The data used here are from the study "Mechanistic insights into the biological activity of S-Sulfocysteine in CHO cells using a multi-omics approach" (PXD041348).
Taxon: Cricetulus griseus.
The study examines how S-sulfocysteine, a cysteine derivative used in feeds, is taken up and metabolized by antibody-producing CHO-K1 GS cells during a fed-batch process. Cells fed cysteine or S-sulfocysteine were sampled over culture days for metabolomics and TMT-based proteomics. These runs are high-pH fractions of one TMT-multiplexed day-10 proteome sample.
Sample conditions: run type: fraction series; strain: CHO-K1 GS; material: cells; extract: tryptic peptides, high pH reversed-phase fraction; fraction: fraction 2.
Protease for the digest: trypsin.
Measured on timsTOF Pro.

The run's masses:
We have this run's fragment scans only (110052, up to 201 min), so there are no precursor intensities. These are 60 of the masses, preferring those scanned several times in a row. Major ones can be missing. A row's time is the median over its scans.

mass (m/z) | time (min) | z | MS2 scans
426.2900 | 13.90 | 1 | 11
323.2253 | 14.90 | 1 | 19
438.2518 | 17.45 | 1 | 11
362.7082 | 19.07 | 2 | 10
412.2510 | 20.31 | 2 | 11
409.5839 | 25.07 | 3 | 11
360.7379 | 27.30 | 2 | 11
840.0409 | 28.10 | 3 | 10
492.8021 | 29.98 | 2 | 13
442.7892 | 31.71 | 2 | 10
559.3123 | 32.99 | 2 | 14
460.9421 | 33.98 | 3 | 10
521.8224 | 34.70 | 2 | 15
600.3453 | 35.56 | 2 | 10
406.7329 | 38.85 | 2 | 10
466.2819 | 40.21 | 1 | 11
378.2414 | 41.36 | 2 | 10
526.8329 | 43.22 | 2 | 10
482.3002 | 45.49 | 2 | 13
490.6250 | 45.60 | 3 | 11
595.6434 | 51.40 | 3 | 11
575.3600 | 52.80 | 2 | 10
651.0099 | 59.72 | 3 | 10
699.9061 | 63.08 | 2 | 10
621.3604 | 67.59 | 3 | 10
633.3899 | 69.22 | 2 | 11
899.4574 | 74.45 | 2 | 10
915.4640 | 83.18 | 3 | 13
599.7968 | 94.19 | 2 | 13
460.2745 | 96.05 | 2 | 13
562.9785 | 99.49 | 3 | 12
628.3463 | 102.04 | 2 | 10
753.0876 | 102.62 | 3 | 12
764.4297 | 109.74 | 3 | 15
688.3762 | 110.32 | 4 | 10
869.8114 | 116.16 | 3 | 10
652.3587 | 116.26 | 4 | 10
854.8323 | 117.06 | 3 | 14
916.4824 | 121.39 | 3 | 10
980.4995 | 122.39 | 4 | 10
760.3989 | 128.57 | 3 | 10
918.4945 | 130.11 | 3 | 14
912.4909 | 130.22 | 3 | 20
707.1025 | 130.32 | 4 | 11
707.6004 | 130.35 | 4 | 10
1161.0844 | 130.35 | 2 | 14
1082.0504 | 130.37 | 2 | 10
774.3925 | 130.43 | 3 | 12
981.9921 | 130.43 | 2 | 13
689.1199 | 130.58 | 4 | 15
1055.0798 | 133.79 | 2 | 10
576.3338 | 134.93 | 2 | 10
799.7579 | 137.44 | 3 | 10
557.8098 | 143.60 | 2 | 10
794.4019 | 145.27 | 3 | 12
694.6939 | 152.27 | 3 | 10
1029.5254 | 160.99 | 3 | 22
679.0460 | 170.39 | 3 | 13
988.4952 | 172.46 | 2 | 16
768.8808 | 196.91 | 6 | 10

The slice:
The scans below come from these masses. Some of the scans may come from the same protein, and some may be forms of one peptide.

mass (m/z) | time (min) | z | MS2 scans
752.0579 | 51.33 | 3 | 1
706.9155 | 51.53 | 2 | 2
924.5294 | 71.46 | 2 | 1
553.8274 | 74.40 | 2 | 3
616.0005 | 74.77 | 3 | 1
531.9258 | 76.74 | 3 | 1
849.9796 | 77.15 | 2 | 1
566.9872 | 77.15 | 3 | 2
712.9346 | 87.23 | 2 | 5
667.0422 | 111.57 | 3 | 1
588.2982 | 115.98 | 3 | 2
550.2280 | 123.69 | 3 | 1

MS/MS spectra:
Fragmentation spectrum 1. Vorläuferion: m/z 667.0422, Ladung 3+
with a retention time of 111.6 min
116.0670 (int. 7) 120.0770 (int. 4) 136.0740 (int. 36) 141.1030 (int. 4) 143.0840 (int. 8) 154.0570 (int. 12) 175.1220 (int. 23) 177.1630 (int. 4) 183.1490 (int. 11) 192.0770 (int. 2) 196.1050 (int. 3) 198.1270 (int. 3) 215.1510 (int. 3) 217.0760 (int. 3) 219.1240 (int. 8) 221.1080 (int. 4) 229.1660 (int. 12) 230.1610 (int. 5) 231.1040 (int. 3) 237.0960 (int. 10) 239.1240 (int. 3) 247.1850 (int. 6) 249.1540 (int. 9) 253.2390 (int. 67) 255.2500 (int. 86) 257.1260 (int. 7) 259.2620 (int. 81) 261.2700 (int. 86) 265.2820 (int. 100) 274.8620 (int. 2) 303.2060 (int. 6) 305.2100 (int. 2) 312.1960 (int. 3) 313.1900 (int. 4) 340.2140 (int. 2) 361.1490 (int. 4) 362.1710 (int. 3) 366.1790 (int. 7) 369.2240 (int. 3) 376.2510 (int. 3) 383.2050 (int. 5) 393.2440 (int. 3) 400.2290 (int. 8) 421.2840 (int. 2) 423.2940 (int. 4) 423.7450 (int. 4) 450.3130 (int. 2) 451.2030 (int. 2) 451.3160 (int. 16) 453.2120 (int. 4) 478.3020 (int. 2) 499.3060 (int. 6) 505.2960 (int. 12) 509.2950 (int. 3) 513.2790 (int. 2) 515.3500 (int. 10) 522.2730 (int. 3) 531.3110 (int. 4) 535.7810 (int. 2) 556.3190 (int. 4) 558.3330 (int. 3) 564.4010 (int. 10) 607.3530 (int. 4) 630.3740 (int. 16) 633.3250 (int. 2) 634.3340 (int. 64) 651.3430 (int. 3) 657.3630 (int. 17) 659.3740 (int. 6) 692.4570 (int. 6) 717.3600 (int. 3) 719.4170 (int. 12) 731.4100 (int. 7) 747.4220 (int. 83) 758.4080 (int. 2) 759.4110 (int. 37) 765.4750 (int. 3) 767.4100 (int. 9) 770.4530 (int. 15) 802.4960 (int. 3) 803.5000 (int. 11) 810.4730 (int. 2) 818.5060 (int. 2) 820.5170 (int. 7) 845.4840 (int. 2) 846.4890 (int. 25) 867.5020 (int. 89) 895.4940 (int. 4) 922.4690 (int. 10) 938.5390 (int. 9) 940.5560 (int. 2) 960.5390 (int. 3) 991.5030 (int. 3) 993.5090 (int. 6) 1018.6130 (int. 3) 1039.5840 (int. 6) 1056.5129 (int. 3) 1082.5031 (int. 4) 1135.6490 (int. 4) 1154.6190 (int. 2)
Interpretation: [TMTpro]-AEELVNTAPLTGVPQR (0.99)
Fragment assignments:
y1+: 175.1220
b1+: 376.2510
y3-NH3+: 383.2050
y3+: 400.2290
y4+: 499.3060
b2+: 505.2960
y5+: 556.3190
b3+: 634.3340
y6+: 657.3630
b4+: 747.4220
y7+: 770.4530
b5+: 846.4890
y8+: 867.5020
y9+: 938.5390
b6+: 960.5390
y10+: 1039.5840

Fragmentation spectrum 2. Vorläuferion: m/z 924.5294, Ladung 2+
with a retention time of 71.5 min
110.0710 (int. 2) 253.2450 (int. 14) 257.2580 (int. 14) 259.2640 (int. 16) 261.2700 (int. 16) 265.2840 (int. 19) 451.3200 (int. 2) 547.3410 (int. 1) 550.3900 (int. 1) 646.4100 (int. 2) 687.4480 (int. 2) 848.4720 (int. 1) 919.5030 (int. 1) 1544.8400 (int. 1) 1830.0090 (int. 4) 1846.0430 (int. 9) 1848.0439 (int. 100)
Interpretation: [TMTpro]-ELVSDANQHVK[TMTpro] (0.90)
Fragment assignments:
immonium H: 110.0710
y1+: 451.3200
b2+: 547.3410
y2+: 550.3900
b3+: 646.4100
y3+: 687.4480
b5+: 848.4720
b6+: 919.5030
p+: 1848.0439

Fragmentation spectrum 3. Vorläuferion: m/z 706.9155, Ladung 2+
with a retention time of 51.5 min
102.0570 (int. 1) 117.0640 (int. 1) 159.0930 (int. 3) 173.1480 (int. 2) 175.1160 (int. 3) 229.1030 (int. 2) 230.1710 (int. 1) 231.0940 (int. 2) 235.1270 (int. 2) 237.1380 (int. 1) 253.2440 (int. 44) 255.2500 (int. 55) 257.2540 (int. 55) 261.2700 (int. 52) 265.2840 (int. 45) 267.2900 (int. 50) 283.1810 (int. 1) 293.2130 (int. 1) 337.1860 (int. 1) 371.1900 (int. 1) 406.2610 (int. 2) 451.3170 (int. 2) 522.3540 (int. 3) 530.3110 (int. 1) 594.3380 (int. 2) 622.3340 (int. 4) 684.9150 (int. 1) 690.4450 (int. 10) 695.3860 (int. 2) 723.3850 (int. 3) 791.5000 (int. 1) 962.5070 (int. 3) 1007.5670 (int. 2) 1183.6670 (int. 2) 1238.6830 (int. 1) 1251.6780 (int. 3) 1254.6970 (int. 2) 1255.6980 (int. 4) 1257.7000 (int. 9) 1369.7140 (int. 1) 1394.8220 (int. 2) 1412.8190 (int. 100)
Interpretation: [TMTpro]-TSETPAAK[TMTpro] (0.90)
Fragment assignments:
b1+: 406.2610
y1+: 451.3170
y2+: 522.3540
a3+: 594.3380
b3+: 622.3340
y4+: 690.4450
a4+: 695.3860
b4+: 723.3850
y5+: 791.5000
b7+: 962.5070
y7+: 1007.5670
p+: 1412.8190

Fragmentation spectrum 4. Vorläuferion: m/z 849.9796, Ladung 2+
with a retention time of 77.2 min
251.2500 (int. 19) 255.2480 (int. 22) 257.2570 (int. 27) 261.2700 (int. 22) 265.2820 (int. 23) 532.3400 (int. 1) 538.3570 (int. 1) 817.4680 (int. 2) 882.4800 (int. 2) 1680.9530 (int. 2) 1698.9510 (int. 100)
Interpretation: [TMTpro]-VQLGDQTDSK[TMTpro] (0.90)
Fragment assignments:
b2+: 532.3400
y2+: 538.3570
b5+: 817.4680
y5+: 882.4800
p+: 1698.9510

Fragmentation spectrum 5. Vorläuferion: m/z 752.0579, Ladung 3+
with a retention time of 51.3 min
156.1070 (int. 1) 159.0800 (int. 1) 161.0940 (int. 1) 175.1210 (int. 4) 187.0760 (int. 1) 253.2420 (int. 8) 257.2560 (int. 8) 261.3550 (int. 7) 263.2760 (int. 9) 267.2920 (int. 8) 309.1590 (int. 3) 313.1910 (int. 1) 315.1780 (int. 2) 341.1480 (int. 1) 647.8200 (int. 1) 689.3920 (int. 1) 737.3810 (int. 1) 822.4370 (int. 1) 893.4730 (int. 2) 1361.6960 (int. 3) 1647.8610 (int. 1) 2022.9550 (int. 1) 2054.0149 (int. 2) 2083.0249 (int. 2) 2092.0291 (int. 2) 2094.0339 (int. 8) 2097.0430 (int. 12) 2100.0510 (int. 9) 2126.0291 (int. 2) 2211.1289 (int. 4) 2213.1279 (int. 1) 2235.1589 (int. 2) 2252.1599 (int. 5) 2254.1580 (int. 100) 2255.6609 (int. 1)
Interpretation: [TMTpro]-GTSRPGTPSTDAASTSSTLR (0.60)
Fragment assignments:
y1+: 175.1210
b4-NH3+: 689.3920
y8+: 822.4370
y9+: 893.4730
b11+: 1361.6960
p+: 2254.1580

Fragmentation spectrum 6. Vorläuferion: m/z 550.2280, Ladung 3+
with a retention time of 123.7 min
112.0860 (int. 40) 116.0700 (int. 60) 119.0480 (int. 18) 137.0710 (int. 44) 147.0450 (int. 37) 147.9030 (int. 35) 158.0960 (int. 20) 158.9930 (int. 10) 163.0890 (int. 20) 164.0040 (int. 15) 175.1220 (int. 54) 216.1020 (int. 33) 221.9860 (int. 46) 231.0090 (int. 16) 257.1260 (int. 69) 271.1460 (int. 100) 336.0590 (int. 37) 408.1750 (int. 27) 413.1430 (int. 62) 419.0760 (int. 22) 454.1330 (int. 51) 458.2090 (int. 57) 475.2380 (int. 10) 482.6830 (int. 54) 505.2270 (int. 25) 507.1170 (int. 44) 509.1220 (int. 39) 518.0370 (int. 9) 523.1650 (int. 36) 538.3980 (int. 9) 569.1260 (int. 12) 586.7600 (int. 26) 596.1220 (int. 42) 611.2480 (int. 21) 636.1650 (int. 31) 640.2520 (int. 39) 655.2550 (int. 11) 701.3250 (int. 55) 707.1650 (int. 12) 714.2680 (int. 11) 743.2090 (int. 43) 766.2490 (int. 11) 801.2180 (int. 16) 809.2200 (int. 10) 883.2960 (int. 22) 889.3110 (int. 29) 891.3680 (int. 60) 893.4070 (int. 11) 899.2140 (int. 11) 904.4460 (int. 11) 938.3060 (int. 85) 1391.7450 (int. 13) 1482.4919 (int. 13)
Interpretation: unknown

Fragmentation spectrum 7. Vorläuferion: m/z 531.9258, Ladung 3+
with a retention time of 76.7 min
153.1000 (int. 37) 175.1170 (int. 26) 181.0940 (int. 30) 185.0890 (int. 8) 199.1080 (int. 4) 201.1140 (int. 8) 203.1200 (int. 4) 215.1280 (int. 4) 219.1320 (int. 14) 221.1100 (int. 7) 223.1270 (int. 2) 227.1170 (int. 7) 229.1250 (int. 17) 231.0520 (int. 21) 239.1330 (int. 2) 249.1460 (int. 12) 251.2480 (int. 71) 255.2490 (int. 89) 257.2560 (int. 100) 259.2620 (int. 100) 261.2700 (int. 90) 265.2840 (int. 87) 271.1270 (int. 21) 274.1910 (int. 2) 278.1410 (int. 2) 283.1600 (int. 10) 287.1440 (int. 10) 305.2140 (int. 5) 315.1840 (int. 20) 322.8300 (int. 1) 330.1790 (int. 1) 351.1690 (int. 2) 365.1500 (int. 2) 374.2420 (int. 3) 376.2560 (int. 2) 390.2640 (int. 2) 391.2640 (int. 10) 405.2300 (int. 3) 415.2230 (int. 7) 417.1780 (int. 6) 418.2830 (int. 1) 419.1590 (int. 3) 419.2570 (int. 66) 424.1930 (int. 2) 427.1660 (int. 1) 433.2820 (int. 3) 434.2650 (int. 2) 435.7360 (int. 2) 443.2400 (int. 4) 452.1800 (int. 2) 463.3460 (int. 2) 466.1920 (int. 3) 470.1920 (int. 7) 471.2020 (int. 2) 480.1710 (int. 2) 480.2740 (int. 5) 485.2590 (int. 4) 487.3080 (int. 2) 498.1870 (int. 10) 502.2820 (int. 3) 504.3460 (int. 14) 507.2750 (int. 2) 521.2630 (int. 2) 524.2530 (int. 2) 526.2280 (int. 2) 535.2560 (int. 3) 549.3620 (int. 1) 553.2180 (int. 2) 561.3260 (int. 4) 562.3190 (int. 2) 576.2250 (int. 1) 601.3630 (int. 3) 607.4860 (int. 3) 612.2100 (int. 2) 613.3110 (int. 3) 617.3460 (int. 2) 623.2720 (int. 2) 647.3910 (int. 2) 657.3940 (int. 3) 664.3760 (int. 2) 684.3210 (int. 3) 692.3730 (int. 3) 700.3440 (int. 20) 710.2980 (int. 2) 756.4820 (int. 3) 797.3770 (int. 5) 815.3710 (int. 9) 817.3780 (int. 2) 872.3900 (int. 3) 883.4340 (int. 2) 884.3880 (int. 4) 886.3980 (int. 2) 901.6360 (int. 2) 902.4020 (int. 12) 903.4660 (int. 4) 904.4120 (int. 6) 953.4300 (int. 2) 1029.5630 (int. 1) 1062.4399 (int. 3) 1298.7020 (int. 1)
Interpretation: [TMTpro]-NLC[Carbamidomethyl]SDDT[Dehydrated]PMVR (0.55); or [TMTpro]-NLC[Carbamidomethyl]SDD[Dehydrated]TPMVR (0.25)
Fragment assignments for the leading candidate:
y1+: 175.1170
y3++: 203.1200
y2+: 274.1910
whole tag: 305.2140
a1+: 391.2640
y3+: 405.2300
b1+: 419.2570
y4-NH3+: 485.2590
y4+: 502.2820
a2+: 504.3460
a3+: 664.3760
b3+: 692.3730
y6+: 700.3440
y7+: 815.3710
y8-H2O+: 884.3880
y8+: 902.4020
y9+: 1062.4399

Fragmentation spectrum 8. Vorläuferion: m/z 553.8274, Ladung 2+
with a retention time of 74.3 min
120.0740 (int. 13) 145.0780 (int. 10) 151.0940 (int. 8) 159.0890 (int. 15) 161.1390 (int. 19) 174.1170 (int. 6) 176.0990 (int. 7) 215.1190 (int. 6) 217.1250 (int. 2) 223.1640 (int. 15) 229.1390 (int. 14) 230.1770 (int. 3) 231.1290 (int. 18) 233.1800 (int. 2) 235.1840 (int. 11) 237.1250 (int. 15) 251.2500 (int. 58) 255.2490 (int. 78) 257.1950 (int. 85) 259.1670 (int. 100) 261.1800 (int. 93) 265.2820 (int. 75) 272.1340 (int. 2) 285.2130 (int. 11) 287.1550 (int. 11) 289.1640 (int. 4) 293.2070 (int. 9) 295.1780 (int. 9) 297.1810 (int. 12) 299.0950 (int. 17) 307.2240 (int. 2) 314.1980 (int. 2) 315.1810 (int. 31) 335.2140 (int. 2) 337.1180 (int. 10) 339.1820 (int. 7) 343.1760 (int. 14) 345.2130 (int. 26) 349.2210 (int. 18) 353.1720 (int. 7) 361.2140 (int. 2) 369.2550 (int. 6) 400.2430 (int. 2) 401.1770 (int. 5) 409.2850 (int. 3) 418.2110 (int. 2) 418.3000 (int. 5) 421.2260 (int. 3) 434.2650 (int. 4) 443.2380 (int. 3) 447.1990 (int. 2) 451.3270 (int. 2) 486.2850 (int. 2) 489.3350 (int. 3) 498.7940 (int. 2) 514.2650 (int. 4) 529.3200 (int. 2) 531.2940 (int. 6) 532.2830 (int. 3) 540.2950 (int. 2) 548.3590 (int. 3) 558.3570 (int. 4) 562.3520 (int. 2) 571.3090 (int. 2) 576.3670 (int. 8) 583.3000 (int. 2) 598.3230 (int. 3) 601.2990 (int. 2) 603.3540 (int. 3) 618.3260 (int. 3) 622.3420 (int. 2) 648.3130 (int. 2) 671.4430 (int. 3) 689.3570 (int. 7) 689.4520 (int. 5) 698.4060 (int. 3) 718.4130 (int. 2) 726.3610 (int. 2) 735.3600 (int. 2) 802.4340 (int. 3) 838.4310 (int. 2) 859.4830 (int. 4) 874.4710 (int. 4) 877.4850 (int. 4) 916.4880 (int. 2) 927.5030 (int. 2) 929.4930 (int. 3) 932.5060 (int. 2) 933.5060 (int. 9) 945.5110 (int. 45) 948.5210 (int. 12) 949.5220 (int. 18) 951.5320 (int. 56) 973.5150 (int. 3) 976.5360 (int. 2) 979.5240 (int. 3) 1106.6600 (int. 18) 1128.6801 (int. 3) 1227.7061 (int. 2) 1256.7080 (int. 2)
Interpretation: [TMTpro]-IASLEGGR (0.90)
Fragment assignments:
y3-NH3+: 272.1340
y3+: 289.1640
y4-NH3+: 401.1770
y4+: 418.2110
b1+: 418.3000
b2+: 489.3350
y5-NH3+: 514.2650
y5+: 531.2940
b3-H2O+: 558.3570
b3+: 576.3670
y6-NH3+: 601.2990
y6+: 618.3260
b4-H2O+: 671.4430
y7+: 689.3570
b4+: 689.4520
p+: 1106.6600

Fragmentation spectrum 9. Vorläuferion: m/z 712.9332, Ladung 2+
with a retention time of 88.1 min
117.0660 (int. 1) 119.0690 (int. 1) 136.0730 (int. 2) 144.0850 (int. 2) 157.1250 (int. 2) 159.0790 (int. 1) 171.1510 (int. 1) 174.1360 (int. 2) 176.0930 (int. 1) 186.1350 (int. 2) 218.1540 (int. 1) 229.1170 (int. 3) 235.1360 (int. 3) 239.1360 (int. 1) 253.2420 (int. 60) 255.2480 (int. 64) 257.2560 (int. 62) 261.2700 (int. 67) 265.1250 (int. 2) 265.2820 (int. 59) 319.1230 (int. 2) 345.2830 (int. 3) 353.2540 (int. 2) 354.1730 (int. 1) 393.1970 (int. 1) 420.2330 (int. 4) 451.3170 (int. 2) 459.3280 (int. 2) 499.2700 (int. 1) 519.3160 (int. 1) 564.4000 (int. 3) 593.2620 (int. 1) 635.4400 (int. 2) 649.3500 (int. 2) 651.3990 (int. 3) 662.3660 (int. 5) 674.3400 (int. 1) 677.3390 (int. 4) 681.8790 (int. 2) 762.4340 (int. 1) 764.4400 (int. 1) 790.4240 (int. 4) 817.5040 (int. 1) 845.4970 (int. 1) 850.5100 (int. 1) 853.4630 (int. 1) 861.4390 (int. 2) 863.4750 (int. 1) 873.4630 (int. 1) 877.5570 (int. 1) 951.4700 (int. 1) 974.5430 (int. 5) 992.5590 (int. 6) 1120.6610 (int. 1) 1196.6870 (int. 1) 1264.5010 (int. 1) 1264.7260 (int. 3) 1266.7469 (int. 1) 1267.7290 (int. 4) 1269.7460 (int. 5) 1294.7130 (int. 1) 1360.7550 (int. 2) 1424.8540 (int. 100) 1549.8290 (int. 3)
Interpretation: [TMTpro]-DQELALK[TMTpro] (0.45); or [TMTpro]-DQEIALK[TMTpro] (0.45)
Fragment assignments for the leading candidate:
b1+: 420.2330
y1+: 451.3170
y2+: 564.4000
y3+: 635.4400
a3+: 649.3500
b3+: 677.3390
b4+: 790.4240
y5+: 877.5570
b6+: 974.5430
p+: 1424.8540

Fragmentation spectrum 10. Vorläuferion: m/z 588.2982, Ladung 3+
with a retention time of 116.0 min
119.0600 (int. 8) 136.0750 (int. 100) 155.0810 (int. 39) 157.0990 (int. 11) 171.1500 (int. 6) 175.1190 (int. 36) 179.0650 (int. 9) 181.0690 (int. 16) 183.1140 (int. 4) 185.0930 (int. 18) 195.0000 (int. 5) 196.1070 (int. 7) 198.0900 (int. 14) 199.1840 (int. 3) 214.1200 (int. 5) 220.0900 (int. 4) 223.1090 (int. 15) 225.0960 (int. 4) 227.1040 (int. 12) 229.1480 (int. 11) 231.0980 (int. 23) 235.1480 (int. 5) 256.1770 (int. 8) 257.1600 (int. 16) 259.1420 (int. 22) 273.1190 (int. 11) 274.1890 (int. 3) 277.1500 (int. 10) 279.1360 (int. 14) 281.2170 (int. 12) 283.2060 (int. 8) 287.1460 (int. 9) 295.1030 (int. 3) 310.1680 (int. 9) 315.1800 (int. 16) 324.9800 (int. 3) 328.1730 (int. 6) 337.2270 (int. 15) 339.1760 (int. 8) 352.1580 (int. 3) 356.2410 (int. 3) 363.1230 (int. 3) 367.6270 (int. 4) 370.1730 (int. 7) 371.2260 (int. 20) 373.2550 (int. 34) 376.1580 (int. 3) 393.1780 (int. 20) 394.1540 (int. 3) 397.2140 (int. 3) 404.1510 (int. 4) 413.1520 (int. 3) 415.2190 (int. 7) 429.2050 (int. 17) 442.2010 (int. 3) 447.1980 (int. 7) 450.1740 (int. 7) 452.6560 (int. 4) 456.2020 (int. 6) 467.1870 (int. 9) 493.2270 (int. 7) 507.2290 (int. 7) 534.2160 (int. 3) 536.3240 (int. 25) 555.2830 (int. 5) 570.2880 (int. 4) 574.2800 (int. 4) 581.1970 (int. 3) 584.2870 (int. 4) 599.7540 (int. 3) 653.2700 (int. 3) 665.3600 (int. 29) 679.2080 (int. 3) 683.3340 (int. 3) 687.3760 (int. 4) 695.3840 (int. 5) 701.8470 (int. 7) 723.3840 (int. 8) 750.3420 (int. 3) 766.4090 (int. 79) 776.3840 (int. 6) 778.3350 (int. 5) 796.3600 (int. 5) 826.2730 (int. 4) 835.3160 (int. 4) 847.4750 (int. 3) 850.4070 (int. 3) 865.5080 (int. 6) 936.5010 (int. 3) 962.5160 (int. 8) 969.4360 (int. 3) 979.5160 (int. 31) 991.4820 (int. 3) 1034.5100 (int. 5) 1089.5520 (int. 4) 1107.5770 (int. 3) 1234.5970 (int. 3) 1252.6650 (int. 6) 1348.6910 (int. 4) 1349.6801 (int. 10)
Interpretation: [Acetyl]-ATLSPGSQNVTEYVVR (0.90)
Fragment assignments:
immonium Y: 136.0750
y1+: 175.1190
y2-H2O+: 256.1770
y2-NH3+: 257.1600
GSQ internal: 273.1190
y2+: 274.1890
PGSQ internal: 370.1730
y3+: 373.2550
b4-H2O+: 397.2140
b4+: 415.2190
VTEY internal: 493.2270
y4+: 536.3240
y5+: 665.3600
y6+: 766.4090
y7-H2O+: 847.4750
y8+: 979.5160
y9+: 1107.5770
y11-NH3+: 1234.5970
y12+: 1348.6910

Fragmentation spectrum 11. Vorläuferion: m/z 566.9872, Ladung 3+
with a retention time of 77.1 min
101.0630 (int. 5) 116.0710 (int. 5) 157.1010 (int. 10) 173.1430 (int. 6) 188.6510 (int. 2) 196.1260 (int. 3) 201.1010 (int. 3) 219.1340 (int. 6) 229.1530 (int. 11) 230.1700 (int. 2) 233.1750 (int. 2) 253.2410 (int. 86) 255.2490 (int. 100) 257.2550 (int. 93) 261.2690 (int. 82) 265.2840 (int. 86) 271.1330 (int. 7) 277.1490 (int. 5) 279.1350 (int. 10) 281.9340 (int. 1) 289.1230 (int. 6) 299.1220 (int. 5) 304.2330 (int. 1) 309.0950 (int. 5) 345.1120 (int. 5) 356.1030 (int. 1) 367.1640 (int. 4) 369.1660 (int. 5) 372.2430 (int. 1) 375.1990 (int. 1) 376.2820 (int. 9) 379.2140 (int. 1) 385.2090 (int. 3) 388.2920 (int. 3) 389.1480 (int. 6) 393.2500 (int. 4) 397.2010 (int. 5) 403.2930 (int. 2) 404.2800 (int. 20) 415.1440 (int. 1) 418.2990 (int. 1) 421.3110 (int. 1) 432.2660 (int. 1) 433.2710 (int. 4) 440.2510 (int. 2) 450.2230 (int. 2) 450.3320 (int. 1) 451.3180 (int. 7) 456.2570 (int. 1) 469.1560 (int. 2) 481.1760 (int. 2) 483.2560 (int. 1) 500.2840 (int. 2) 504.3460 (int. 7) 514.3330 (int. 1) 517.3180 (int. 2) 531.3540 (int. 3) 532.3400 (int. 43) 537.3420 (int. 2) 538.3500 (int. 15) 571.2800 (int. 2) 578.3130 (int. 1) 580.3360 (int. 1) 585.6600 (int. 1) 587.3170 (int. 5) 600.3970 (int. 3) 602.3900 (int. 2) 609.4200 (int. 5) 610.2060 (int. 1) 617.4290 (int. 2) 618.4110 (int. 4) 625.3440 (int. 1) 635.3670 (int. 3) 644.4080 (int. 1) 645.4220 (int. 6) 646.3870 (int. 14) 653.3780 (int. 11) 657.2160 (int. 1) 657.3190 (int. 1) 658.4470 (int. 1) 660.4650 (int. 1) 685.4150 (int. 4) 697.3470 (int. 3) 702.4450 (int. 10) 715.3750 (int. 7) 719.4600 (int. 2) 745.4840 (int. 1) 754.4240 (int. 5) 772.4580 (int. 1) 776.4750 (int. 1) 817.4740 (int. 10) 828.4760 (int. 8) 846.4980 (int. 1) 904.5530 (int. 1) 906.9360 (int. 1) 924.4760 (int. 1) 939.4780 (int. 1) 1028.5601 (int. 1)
The same neutral mass as scan 4, in a different charge state and at about the same time. Shared peaks include scan 4's b2+, b5+ and y2+.
Interpretation: [TMTpro]-VQLGDQTDSK[TMTpro] (0.99)
Fragment assignments:
b1+: 404.2800
y1+: 451.3180
a2+: 504.3460
b2-H2O+: 514.3330
b2+: 532.3400
y2+: 538.3500
a3+: 617.4290
y3-H2O+: 635.3670
b3+: 645.4220
y3+: 653.3780
b4-NH3+: 685.4150
b4+: 702.4450
y4+: 754.4240
b5+: 817.4740
b7-H2O+: 1028.5601

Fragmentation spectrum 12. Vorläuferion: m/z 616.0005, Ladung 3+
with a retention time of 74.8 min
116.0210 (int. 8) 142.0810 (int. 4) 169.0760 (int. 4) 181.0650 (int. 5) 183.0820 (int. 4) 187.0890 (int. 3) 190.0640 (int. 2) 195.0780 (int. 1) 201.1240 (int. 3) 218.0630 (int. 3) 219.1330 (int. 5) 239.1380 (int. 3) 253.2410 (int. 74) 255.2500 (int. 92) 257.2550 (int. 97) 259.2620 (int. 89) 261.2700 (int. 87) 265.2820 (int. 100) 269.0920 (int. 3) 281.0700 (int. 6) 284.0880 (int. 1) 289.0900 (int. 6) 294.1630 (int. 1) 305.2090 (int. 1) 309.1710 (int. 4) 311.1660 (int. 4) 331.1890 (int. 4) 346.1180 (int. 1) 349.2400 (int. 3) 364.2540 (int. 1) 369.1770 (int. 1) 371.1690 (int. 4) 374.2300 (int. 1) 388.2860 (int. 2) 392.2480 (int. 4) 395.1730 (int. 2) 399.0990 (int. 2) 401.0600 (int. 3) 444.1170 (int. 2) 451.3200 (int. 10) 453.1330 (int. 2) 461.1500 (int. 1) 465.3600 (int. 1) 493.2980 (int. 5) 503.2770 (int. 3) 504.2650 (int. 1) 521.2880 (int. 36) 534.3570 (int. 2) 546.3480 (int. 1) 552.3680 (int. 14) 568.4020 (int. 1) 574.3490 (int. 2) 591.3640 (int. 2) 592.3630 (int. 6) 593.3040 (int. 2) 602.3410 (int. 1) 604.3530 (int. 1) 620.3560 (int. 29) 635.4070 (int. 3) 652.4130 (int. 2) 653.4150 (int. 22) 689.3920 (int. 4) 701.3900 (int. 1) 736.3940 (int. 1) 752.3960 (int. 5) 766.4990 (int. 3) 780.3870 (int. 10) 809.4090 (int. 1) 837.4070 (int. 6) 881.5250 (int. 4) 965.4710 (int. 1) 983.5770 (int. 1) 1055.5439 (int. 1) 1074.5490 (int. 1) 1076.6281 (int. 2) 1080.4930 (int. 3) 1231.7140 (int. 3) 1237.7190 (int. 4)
Interpretation: [TMTpro]-SEVC[Carbamidomethyl]GQDITTK[TMTpro] (0.99)
Fragment assignments:
a1+: 364.2540
b1+: 392.2480
y1+: 451.3200
a2+: 493.2980
b2-H2O+: 503.2770
b2+: 521.2880
y2-H2O+: 534.3570
y2+: 552.3680
a3+: 592.3630
b3-H2O+: 602.3410
b3+: 620.3560
y3-H2O+: 635.4070
y3+: 653.4150
a4+: 752.3960
y4+: 766.4990
b4+: 780.3870
a5+: 809.4090
b5+: 837.4070
y5+: 881.5250
b6+: 965.4710
b7+: 1080.4930

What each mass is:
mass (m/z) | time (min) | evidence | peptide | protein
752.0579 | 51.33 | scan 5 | [TMTpro]-GTSRPGTPSTDAASTSSTLR (uncertain) | Gtf2f1, if the peptide is right
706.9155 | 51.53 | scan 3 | [TMTpro]-TSETPAAK[TMTpro] | Gtf2f1
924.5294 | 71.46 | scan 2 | [TMTpro]-ELVSDANQHVK[TMTpro] | Ppp2r1a
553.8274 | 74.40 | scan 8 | [TMTpro]-IASLEGGR | Transmembrane protein 132A (G3IE06)
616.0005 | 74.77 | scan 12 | [TMTpro]-SEVC[Carbamidomethyl]GQDITTK[TMTpro] | Ppp2r1a
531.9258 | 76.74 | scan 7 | [TMTpro]-NLC[Carbamidomethyl]SDDT[Dehydrated]PMVR (uncertain) | Ppp2r1a, if the peptide is right
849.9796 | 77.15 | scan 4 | [TMTpro]-VQLGDQTDSK[TMTpro] | Mdn1
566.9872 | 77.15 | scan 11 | [TMTpro]-VQLGDQTDSK[TMTpro] | Mdn1
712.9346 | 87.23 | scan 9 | [TMTpro]-DQELALK[TMTpro] (I or L uncertain) | Mdn1
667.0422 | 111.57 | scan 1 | [TMTpro]-AEELVNTAPLTGVPQR | Transmembrane protein 132A (G3IE06)
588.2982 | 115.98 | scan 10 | [Acetyl]-ATLSPGSQNVTEYVVR | Gtf2f1
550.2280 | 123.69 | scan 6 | no label | -

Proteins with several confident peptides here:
- Scans 1 and 8: 2 peptides of Transmembrane protein 132A (I79_021947, G3IE06). These scans cover residues 406-421 and 592-599 of its 1023 residues.
- Scans 2 and 12: 2 peptides of Serine/threonine-protein phosphatase 2A 65 kDa regulatory subunit A alpha isoform isoform X2 (Ppp2r1a, A0A3L7IA09). These scans cover residues 332-342 and 509-519 of its 589 residues. Scan 7 may belong here too.
- Scans 3 and 10: 2 peptides of Transcription initiation factor IIF subunit alpha (Gtf2f1, G3HCK7). These scans cover residues 2-17 and 414-421 of its 508 residues. Scan 5 may belong here too.
- Scans 4, 9 and 11: 2 peptides of Midasin (Mdn1, A0A9J7FJL6). These scans cover residues 294-300 and 357-366 of its 5586 residues.